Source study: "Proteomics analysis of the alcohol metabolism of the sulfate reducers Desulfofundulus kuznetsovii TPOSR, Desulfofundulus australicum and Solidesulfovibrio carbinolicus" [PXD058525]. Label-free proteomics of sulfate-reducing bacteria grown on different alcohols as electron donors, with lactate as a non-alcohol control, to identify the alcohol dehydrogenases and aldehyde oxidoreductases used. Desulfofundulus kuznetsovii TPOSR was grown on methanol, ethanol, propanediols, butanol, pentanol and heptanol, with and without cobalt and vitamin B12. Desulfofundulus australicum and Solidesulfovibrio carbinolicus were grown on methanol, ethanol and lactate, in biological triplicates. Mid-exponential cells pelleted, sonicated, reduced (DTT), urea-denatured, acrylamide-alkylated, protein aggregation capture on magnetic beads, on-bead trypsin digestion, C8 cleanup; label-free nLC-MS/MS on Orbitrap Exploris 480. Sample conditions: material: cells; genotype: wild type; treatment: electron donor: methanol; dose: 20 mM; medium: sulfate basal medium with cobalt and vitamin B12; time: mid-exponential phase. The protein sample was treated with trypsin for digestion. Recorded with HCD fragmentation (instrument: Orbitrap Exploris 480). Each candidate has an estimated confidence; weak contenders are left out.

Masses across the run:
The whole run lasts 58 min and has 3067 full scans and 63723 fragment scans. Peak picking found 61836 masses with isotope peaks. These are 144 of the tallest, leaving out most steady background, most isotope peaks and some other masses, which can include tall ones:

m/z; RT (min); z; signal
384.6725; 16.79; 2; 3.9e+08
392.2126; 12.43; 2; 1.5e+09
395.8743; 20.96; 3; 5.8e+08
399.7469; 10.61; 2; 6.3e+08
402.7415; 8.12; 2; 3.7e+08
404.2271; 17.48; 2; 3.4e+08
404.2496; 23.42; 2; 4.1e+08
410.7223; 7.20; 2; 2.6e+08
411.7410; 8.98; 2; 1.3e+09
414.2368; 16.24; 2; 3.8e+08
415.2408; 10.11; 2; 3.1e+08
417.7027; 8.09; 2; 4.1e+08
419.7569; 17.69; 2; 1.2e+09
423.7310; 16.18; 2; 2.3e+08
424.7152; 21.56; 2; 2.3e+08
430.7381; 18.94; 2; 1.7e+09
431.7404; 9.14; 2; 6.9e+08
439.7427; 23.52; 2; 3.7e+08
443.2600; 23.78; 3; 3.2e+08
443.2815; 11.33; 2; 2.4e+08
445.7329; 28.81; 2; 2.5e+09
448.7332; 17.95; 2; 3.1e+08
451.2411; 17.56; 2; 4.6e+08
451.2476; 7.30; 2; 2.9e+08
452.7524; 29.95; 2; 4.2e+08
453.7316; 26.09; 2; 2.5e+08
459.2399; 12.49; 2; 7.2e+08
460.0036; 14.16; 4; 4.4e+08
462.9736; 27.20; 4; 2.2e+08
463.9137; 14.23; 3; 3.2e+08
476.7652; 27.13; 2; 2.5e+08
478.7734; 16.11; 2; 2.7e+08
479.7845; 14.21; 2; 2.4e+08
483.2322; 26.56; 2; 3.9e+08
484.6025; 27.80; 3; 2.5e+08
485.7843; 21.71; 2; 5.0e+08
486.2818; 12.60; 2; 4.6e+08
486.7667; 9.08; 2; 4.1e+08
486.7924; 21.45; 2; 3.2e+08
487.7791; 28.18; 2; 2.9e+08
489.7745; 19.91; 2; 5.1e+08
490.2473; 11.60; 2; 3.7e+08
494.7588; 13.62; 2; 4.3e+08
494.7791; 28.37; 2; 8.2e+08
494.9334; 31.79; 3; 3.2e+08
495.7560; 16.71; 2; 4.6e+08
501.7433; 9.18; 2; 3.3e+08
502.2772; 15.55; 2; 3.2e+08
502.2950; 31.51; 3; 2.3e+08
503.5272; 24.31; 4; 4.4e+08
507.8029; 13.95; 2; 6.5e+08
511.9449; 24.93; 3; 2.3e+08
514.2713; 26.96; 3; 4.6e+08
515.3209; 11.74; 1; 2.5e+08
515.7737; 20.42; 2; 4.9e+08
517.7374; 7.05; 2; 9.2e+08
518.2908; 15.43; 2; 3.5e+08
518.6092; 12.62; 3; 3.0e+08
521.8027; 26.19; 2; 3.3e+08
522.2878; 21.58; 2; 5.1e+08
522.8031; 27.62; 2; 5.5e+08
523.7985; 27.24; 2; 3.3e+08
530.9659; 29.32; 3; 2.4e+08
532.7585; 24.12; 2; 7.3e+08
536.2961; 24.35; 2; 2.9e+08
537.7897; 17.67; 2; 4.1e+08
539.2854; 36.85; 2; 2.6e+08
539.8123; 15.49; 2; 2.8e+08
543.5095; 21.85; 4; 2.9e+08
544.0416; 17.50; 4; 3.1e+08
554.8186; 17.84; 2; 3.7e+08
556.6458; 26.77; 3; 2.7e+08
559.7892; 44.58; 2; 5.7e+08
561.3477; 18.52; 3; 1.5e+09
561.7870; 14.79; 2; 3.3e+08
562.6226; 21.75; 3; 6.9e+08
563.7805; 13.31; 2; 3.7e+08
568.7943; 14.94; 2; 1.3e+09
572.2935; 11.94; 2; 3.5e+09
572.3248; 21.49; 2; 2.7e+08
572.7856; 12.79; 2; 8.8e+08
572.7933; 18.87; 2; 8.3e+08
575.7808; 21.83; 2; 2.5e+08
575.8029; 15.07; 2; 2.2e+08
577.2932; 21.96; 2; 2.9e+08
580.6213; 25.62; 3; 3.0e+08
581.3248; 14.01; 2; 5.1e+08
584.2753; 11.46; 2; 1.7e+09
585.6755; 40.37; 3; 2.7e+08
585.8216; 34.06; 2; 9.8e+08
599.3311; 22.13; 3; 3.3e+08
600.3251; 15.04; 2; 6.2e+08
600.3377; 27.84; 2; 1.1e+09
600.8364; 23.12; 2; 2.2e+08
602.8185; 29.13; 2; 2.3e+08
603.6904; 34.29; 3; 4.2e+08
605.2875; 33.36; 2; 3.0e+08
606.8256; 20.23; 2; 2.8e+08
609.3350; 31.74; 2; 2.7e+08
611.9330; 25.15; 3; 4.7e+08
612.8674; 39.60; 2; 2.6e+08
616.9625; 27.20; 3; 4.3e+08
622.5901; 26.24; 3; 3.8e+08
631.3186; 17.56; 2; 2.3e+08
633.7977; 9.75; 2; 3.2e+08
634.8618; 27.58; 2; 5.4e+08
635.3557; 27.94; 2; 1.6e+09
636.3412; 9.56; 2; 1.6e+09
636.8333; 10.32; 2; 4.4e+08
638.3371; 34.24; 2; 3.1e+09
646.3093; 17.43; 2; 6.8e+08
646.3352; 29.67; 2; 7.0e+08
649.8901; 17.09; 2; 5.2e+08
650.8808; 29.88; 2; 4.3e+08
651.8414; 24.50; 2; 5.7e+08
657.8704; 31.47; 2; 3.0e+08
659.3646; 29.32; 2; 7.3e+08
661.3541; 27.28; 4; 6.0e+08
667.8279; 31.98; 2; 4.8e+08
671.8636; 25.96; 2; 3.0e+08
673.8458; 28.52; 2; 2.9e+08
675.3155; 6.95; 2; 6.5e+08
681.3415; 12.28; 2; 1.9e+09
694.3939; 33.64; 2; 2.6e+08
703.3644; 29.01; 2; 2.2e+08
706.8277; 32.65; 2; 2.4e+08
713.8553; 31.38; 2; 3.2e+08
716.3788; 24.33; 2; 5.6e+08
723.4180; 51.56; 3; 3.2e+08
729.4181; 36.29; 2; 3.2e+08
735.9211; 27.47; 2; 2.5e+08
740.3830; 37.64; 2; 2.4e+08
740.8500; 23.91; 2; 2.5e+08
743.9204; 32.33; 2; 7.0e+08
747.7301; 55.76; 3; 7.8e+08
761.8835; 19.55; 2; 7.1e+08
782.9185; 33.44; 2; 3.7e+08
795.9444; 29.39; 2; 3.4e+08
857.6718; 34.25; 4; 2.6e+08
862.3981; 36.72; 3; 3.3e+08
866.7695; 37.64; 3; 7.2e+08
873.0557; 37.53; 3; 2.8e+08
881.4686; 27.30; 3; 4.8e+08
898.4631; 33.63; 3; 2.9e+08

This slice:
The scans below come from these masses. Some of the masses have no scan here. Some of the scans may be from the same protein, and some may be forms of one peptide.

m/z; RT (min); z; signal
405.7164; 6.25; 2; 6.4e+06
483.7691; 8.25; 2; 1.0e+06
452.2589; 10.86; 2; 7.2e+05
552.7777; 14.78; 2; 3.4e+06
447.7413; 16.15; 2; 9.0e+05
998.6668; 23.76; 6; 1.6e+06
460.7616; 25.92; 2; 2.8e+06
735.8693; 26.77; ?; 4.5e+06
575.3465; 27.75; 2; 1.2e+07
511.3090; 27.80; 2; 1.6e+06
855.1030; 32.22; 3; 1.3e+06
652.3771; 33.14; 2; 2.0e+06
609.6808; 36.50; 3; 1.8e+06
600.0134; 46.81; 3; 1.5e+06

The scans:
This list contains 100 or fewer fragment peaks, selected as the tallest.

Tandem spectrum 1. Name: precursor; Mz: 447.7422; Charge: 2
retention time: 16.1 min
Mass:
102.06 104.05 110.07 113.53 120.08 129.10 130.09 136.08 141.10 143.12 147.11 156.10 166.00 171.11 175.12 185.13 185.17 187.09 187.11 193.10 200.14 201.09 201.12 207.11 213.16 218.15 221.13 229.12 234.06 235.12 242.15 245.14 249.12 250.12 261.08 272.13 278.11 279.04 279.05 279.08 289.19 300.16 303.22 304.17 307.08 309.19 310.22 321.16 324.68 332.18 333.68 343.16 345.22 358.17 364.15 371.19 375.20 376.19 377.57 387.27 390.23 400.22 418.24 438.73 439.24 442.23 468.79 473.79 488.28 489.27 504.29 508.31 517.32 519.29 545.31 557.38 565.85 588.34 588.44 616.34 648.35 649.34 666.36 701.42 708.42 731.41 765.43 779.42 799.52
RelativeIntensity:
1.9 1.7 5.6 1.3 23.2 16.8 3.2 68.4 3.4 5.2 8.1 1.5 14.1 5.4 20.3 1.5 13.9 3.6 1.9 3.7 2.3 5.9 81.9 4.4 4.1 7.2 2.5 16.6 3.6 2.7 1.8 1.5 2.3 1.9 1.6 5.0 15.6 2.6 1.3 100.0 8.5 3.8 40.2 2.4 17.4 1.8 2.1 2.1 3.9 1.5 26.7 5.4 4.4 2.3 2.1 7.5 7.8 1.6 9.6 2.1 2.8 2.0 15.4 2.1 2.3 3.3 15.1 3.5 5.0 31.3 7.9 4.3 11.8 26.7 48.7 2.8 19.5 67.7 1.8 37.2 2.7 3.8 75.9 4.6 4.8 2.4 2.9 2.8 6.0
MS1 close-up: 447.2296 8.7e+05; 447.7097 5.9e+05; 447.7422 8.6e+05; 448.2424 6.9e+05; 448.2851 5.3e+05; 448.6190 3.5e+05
Fragment annotation: y1+ (175.12); y2+ (303.22); y4+ (519.29); y5+ (666.36); y5++ (333.68); y6++ (390.23); b2+ (229.12); b3+ (376.19); y5-H2O+ (648.35); y5-H2O++ (324.68); a2+ (201.12); prec-H2O++ (438.73); FTD internal (364.15); imm(F) (120.08)
Candidates:
  DIFTDKR	0.90
From: Two-component system response regulator (C3Y92_03780, A0A4P6HKK2, Solidesulfovibrio carbinolicus)
Further peaks fit a co-eluting peptide: GGYAGLAER/2 at m/z 447.23, with b3+ (278.11); y3+ (375.20); y4+ (488.28); y5+ (545.31); y6+ (616.34)

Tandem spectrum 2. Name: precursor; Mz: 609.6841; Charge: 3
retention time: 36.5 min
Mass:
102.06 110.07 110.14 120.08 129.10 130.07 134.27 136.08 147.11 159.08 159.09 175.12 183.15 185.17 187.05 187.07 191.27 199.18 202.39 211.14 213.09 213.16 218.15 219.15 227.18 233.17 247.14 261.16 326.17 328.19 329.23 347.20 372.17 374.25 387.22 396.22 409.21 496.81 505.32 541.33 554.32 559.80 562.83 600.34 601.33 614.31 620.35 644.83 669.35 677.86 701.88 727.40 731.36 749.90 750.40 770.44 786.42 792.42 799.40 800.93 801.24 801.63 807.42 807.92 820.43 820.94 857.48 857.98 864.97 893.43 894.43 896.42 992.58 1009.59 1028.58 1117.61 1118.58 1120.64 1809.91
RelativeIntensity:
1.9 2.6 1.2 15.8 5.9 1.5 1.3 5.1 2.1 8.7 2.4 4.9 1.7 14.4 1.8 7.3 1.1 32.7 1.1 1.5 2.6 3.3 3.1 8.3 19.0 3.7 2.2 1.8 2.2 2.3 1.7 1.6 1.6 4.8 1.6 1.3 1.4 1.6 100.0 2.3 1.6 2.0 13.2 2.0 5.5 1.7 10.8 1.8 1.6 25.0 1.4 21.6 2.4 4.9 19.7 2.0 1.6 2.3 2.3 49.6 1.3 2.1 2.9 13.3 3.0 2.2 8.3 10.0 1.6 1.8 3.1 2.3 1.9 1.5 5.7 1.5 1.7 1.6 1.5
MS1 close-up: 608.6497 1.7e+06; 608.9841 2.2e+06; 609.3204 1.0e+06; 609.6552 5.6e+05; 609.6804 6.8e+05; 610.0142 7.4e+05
Fragment annotation: y1+ (175.12); y9++ (505.32); y10++ (562.83); y11++ (620.35); y12++ (677.86); y13++ (727.40); y14++ (800.93); b2+ (227.18); b3+ (374.25); y5-NH3+ (541.33); y9-NH3++ (496.81); y10-NH3++ (554.32); y12-NH3++ (669.35); y14-NH3++ (792.42); a2+ (199.18); DP internal (213.09); FV-CO internal (219.15); LF-CO internal (233.17); FV internal (247.14); LF internal (261.16); imm(F) (120.08)
Candidates:
  ILFVDDDPQLLGGLRR	0.90
From: Two-component system response regulator (C3Y92_03780, A0A4P6HKK2, Solidesulfovibrio carbinolicus)

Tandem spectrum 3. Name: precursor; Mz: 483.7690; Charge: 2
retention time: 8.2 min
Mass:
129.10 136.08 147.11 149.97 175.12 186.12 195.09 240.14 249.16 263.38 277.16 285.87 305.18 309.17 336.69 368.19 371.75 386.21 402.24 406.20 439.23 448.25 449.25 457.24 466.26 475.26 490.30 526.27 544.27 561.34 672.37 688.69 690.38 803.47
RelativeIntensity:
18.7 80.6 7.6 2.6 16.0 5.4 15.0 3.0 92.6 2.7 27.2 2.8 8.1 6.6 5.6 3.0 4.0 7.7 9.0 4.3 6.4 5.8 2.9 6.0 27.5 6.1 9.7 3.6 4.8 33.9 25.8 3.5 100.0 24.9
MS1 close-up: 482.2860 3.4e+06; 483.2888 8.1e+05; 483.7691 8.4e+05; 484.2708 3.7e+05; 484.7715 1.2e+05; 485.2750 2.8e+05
Fragment annotation: y1+ (147.11); y3+ (305.18); y5+ (490.30); y6+ (561.34); y7+ (690.38); y8+ (803.47); y8++ (402.24); b2+ (277.16); b3+ (406.20); y1-H2O+ (129.10); y7-H2O+ (672.37); y7-H2O++ (336.69); a2+ (249.16); prec-NH3++ (475.26); GK internal (186.12); EAGK internal (386.21); imm(Y) (136.08)
Candidates:
  YLEAGKASK	0.99
From: TIGR03067 domain-containing protein (C3Y92_08915, A0A4P6I0R5, Solidesulfovibrio carbinolicus)

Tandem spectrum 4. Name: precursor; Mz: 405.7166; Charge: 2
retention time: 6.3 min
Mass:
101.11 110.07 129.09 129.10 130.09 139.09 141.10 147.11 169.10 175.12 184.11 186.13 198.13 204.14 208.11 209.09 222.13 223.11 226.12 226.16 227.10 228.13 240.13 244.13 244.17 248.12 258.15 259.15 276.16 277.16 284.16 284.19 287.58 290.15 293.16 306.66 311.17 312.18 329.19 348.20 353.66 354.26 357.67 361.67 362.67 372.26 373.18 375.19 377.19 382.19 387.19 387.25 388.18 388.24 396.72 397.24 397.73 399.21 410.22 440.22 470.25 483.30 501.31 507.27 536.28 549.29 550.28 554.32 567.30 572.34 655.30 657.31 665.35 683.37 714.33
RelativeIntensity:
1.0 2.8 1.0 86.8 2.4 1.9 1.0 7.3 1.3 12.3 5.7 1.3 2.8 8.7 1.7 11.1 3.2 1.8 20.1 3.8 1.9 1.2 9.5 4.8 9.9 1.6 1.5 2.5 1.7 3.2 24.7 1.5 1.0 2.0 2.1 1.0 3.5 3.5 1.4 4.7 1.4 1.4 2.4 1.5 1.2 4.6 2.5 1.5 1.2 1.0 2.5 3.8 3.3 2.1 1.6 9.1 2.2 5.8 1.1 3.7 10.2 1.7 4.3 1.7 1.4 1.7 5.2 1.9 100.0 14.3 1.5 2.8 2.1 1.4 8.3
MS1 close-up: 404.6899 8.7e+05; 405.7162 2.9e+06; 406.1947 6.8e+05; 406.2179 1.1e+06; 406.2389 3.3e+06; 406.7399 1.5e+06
Fragment annotation: y1+ (175.12); y2+ (312.18); y3+ (399.21); y4+ (470.25); y5+ (567.30); y5++ (284.16); y6++ (348.20); b2+ (244.13); y3-NH3+ (382.19); y5-H2O+ (549.29); y5-NH3+ (550.28); b2-H2O+ (226.12); b2-NH3+ (227.10); PA-CO internal (141.10); PA internal (169.10); KP internal (226.16); imm(K) (101.11); imm(H) (110.07)
Candidates:
  DKPASHR	0.99
From: thioredoxin-dependent peroxiredoxin (C3Y92_05055, A0A4P6HHN6, Solidesulfovibrio carbinolicus)

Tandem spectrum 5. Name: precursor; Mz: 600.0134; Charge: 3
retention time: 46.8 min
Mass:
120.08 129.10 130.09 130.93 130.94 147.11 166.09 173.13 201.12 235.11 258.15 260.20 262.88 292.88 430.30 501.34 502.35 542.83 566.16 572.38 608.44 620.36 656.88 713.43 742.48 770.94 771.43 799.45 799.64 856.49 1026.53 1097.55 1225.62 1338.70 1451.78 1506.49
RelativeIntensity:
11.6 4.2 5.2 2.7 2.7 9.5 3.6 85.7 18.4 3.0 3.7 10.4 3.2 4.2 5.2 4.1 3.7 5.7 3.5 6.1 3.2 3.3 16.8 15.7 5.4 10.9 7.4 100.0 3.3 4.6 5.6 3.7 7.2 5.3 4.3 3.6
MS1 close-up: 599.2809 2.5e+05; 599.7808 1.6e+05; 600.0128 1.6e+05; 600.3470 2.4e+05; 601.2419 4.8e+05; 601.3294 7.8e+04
Fragment annotation: y1+ (147.11); y2+ (260.20); y4+ (430.30); y5+ (501.34); y6+ (572.38); y8+ (742.48); y11++ (542.83); y13++ (656.88); y14++ (713.43); y15++ (770.94); y16++ (799.45); b2+ (201.12); b3+ (258.15); y1-H2O+ (129.10); y1-NH3+ (130.09); a2+ (173.13)
Candidates:
  SLGDILDRDAGLAAGLLK	0.99
From: Two-component system response regulator (C3Y92_03780, A0A4P6HKK2, Solidesulfovibrio carbinolicus)

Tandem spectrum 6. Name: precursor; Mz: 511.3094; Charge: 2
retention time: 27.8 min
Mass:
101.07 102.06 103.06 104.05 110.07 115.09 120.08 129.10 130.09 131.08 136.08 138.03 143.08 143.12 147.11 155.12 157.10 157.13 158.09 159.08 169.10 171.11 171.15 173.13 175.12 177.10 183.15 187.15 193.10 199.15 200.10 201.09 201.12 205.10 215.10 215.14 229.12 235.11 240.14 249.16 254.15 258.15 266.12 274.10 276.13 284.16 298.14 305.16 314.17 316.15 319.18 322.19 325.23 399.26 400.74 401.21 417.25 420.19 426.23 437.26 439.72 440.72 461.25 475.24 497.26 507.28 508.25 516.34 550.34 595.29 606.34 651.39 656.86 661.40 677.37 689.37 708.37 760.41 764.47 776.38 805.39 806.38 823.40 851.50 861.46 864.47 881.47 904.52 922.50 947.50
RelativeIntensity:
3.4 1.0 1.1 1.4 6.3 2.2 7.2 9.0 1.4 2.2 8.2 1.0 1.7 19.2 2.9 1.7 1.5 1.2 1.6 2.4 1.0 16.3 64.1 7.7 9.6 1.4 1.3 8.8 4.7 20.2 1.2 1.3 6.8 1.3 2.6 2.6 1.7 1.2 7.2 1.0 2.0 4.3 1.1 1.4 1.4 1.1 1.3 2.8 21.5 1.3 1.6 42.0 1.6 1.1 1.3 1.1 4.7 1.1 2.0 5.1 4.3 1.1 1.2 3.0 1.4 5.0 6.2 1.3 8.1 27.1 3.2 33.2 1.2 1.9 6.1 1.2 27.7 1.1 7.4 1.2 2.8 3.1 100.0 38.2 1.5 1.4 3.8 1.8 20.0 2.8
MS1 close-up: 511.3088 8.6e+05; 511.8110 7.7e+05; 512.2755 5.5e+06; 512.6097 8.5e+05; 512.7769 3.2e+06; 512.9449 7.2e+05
Fragment annotation: y1+ (175.12); y4+ (550.34); y5+ (651.39); y6+ (764.47); y7+ (851.50); b2+ (171.11); b3+ (258.15); y1-NH3+ (158.09); y7-H2O++ (417.25); b3-H2O+ (240.14); a2+ (143.12); imm(Y) (136.08)
Candidates:
  VASITLYVR	0.98
From: TIGR03067 domain-containing protein (C3Y92_08915, A0A4P6I0R5, Solidesulfovibrio carbinolicus)
Further peaks fit a co-eluting peptide: VVDLSADFR/2 at m/z 511.27, with b2+ (199.15); b3+ (314.17); y2+ (322.19); y4+ (508.25); y5+ (595.29); y6+ (708.37); y7+ (823.40)

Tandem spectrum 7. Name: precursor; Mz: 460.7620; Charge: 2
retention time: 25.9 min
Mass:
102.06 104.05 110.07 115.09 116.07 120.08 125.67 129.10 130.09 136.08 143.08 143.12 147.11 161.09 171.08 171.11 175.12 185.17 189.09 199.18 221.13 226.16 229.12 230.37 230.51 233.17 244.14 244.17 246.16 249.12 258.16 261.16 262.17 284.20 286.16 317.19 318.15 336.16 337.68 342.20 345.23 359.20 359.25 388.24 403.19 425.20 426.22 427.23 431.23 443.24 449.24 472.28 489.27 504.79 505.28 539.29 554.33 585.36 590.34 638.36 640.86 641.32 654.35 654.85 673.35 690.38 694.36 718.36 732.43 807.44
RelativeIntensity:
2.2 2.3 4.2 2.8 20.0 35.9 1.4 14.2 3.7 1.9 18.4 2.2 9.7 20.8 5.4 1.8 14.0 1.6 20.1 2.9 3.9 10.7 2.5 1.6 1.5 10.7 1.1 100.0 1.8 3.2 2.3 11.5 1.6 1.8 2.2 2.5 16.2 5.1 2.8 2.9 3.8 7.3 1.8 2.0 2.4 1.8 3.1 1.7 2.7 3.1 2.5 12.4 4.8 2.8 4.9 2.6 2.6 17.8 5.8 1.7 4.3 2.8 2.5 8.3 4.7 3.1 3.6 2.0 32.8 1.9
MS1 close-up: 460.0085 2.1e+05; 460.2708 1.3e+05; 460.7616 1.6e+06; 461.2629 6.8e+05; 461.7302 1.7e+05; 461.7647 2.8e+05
Fragment annotation: y1+ (147.11); y2+ (244.17); y3+ (359.20); y4+ (472.28); y5+ (585.36); y6+ (732.43); b2+ (189.09); b3+ (336.16); b4+ (449.24); y1-H2O+ (129.10); y1-NH3+ (130.09); y2-H2O+ (226.16); b2-H2O+ (171.08); b3-H2O+ (318.15); b4-H2O+ (431.23); a2+ (161.09); TF-CO internal (221.13); ID internal (229.12); FL-CO internal (233.17); TF internal (249.12); FL internal (261.16); LID internal (342.20); FLID internal (489.27); imm(F) (120.08)
Candidates:
  STFLIDPK	0.99
From: thioredoxin-dependent peroxiredoxin (C3Y92_05055, A0A4P6HHN6, Solidesulfovibrio carbinolicus)

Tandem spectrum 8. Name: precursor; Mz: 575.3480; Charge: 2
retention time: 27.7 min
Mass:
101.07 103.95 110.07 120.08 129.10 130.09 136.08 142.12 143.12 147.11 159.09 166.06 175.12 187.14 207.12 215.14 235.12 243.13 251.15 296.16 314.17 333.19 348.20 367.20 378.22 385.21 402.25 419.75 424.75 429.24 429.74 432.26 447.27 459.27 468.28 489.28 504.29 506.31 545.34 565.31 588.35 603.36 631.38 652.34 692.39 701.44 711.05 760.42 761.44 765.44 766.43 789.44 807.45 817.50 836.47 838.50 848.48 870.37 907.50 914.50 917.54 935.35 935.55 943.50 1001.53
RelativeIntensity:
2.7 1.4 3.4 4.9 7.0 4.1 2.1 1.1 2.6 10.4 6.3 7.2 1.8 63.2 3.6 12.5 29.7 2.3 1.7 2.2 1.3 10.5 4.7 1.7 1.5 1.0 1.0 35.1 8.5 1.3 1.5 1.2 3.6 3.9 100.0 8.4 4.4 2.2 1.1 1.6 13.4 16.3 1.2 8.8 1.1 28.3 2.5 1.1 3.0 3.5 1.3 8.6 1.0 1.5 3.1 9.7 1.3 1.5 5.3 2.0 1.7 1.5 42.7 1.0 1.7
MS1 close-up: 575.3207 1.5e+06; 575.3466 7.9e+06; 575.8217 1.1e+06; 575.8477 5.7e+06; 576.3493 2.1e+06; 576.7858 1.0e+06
Fragment annotation: y1+ (147.11); y2+ (333.19); y3+ (432.26); y4+ (489.28); y5+ (588.35); y6+ (701.44); y7+ (838.50); y7++ (419.75); y8+ (935.55); y8++ (468.28); b2+ (215.14); b8+ (817.50); y1-H2O+ (129.10); y1-NH3+ (130.09); a2+ (187.14); PH-CO internal (207.12); PH internal (235.12); HL internal (251.15); IPH internal (348.20); PHLV internal (447.27); PHLVG internal (504.29); PHLVGV internal (603.36); imm(H) (110.07); imm(W) (159.09)
Candidates:
  TIPHLVGVWK	0.99
From: TIGR03067 domain-containing protein (C3Y92_08915, A0A4P6I0R5, Solidesulfovibrio carbinolicus)

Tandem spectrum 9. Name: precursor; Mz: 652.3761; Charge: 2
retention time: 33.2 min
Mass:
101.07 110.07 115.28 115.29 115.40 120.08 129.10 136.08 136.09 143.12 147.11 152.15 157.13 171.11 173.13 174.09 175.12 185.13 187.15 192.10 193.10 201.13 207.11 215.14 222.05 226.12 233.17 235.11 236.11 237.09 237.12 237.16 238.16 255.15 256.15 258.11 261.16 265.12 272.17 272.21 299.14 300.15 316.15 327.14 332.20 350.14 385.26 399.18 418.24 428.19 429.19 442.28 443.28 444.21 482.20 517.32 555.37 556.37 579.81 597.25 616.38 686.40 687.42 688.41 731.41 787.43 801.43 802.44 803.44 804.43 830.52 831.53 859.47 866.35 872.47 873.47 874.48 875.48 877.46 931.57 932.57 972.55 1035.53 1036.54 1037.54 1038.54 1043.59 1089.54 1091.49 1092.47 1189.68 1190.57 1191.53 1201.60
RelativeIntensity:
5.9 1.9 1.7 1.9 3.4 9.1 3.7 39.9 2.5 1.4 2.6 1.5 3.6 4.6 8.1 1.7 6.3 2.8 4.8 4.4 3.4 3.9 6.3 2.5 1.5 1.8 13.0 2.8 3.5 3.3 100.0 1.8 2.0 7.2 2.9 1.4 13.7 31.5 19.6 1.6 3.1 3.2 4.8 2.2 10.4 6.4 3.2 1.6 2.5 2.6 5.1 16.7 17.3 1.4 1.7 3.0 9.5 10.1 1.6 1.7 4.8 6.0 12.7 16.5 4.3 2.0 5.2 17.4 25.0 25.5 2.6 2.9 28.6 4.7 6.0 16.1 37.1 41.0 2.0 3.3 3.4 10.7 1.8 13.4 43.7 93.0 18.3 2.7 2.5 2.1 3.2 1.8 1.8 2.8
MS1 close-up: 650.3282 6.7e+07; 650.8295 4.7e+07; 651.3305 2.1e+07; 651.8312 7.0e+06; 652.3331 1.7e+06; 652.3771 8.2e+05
Fragment annotation: y1+ (175.12); y4+ (418.24); y5+ (517.32); y6+ (616.38); y7+ (731.41); y8+ (802.44); y9+ (859.47); y10+ (972.55); y11+ (1043.59); b2+ (261.16); b3+ (332.20); b8+ (787.43); a2+ (233.17); imm(F) (120.08)
Candidates:
  FLALGADVVGVSR	0.99
From: thioredoxin-dependent peroxiredoxin (C3Y92_05055, A0A4P6HHN6, Solidesulfovibrio carbinolicus)

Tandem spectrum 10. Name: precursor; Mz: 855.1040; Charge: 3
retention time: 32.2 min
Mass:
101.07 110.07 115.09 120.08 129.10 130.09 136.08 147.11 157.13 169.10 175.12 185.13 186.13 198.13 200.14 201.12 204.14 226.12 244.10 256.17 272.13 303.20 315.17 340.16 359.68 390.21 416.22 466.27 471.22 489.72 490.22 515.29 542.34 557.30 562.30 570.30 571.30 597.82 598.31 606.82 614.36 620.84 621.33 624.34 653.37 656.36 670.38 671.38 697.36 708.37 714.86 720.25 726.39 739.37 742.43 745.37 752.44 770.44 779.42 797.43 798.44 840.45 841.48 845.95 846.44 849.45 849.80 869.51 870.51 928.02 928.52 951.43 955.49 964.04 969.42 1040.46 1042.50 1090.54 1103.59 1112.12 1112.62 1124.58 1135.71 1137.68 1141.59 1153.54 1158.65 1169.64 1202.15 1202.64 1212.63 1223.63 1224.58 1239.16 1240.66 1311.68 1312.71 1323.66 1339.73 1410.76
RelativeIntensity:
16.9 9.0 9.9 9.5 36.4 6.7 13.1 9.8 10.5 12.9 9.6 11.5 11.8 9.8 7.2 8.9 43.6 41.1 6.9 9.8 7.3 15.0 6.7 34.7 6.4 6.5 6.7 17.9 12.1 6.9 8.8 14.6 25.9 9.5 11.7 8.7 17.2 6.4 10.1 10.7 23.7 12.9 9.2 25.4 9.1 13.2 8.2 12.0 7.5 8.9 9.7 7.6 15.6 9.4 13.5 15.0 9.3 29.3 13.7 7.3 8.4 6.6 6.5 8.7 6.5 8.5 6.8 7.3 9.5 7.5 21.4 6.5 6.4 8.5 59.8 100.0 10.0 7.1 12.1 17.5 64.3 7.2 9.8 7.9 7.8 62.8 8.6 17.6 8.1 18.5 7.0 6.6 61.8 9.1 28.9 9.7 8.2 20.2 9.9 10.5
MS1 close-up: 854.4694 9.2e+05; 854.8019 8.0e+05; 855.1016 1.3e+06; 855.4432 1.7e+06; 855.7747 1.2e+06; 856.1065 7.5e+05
Fragment annotation: y1+ (147.11); y2+ (204.14); y3+ (303.20); y4+ (466.27); y6+ (624.34); y7+ (739.37); y9+ (969.42); y10+ (1040.46); y11+ (1153.54); y12+ (1224.58); y13+ (1323.66); b2+ (186.13); b3+ (315.17); b4+ (416.22); b5+ (515.29); b6+ (614.36); b7+ (671.38); b8+ (770.44); b9+ (869.51); b12+ (1112.62); b13+ (1240.66); b13++ (620.84); b14+ (1339.73); b15+ (1410.76); y1-H2O+ (129.10); y1-NH3+ (130.09); y9-H2O+ (951.43); b2-NH3+ (169.10); b7-H2O+ (653.37); b8-H2O+ (752.44); b13-NH3+ (1223.63); b15-NH3++ (697.36); b18-H2O++ (846.44); prec-NH3+++ (849.45); AL-CO internal (157.13); AL internal (185.13); TV internal (201.12); DGA internal (244.10); VVG internal (256.17); VDG internal (272.13); imm(Q) (101.07); imm(Y) (136.08)
Candidates:
  GKETVVGVVDGAQVALADDDGTYVGK	0.99
From: TIGR03067 domain-containing protein (C3Y92_08915, A0A4P6I0R5, Solidesulfovibrio carbinolicus)

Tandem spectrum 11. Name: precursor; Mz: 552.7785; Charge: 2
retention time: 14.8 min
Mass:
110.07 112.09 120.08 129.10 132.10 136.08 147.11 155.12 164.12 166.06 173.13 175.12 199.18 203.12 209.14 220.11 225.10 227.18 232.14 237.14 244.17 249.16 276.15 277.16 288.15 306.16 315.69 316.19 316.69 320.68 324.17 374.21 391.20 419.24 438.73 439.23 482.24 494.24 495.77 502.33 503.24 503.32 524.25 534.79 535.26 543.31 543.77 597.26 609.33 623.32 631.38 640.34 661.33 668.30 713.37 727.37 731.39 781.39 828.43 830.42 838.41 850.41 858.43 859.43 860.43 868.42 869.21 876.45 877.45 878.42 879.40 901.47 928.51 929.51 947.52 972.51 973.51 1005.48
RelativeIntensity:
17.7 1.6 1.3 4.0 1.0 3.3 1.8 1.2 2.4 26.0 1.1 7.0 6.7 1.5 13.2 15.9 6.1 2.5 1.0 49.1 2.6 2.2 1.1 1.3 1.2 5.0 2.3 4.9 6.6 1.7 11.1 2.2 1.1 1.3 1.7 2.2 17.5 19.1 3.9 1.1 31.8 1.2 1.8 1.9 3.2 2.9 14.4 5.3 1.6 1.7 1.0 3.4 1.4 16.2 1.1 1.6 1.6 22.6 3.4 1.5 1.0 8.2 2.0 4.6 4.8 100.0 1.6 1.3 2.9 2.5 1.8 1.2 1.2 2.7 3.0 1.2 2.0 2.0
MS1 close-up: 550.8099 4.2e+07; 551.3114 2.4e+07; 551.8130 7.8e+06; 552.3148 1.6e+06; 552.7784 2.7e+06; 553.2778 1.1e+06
Fragment annotation: y1+ (175.12); y2+ (232.14); y4+ (482.24); y5+ (597.26); y6+ (668.30); y7+ (781.39); y8+ (868.42); y9+ (1005.48); y9++ (503.24); b2+ (237.14); b3+ (324.17); b6+ (623.32); y8-H2O+ (850.41); y9-H2O++ (494.24); b3-H2O+ (306.16); b4-H2O+ (419.24); a2+ (209.14); prec-H2O++ (543.77); HS internal (225.10); imm(H) (110.07); imm(R-NH3) (112.09); imm(Y) (136.08)
Candidates:
  VHSLADYSGR	0.99
From: thioredoxin-dependent peroxiredoxin (C3Y92_05055, A0A4P6HHN6, Solidesulfovibrio carbinolicus)

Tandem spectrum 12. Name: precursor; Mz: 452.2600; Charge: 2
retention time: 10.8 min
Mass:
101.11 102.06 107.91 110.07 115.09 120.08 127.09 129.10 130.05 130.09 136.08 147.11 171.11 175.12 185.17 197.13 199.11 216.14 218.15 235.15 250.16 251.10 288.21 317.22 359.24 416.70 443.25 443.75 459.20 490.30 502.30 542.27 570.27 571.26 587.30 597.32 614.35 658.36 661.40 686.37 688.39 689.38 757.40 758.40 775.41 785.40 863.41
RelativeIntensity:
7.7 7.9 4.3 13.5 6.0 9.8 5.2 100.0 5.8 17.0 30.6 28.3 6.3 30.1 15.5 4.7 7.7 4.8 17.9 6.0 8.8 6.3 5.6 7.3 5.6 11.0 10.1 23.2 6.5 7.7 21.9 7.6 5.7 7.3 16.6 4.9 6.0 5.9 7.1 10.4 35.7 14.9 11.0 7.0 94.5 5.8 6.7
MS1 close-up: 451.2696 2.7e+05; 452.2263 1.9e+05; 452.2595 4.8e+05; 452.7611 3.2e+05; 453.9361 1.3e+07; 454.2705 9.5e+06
Fragment annotation: y1+ (147.11); y2+ (218.15); y3+ (317.22); y5+ (502.30); y6+ (688.39); y7+ (775.41); b2+ (216.14); b5+ (587.30); b6+ (686.37); b7+ (757.40); y1-H2O+ (129.10); y1-NH3+ (130.09); b2-NH3+ (199.11); b5-NH3+ (570.27); a1+ (101.11); prec-H2O++ (443.25); prec-NH3++ (443.75); VA internal (171.11); SWGQ internal (459.20)
Candidates:
  KSWGQVAK	0.99
From: thioredoxin-dependent peroxiredoxin (C3Y92_05055, A0A4P6HHN6, Solidesulfovibrio carbinolicus)

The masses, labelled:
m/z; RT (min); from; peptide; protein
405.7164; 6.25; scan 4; DKPASHR; thioredoxin-dependent peroxiredoxin (A0A4P6HHN6)
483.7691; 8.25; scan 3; YLEAGKASK; TIGR03067 domain-containing protein (A0A4P6I0R5)
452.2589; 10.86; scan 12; KSWGQVAK; thioredoxin-dependent peroxiredoxin (A0A4P6HHN6)
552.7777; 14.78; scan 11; VHSLADYSGR; thioredoxin-dependent peroxiredoxin (A0A4P6HHN6)
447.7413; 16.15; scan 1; DIFTDKR; Two-component system response regulator (A0A4P6HKK2)
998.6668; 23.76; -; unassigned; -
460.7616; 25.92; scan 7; STFLIDPK; thioredoxin-dependent peroxiredoxin (A0A4P6HHN6)
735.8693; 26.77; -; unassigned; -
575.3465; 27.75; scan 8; TIPHLVGVWK; TIGR03067 domain-containing protein (A0A4P6I0R5)
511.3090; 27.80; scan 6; VASITLYVR; TIGR03067 domain-containing protein (A0A4P6I0R5)
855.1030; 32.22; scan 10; GKETVVGVVDGAQVALADDDGTYVGK; TIGR03067 domain-containing protein (A0A4P6I0R5)
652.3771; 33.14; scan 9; FLALGADVVGVSR; thioredoxin-dependent peroxiredoxin (A0A4P6HHN6)
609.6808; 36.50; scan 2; ILFVDDDPQLLGGLRR; Two-component system response regulator (A0A4P6HKK2)
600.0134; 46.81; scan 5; SLGDILDRDAGLAAGLLK; Two-component system response regulator (A0A4P6HKK2)

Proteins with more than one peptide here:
- Scans 1, 2 and 5: 3 peptides of Two-component system response regulator (C3Y92_03780, A0A4P6HKK2, Solidesulfovibrio carbinolicus). These scans cover residues 6-21, 124-130 and 164-181 of its 405 residues.
- Scans 3, 6, 8 and 10: 4 peptides of TIGR03067 domain-containing protein (C3Y92_08915, A0A4P6I0R5, Solidesulfovibrio carbinolicus). These scans cover residues 34-43, 91-116 and 127-144 of its 160 residues.
- Scans 4, 7, 9, 11 and 12: 5 peptides of thioredoxin-dependent peroxiredoxin (C3Y92_05055, A0A4P6HHN6, Solidesulfovibrio carbinolicus). These scans cover residues 25-34, 63-82, 125-132 and 137-144 of its 162 residues.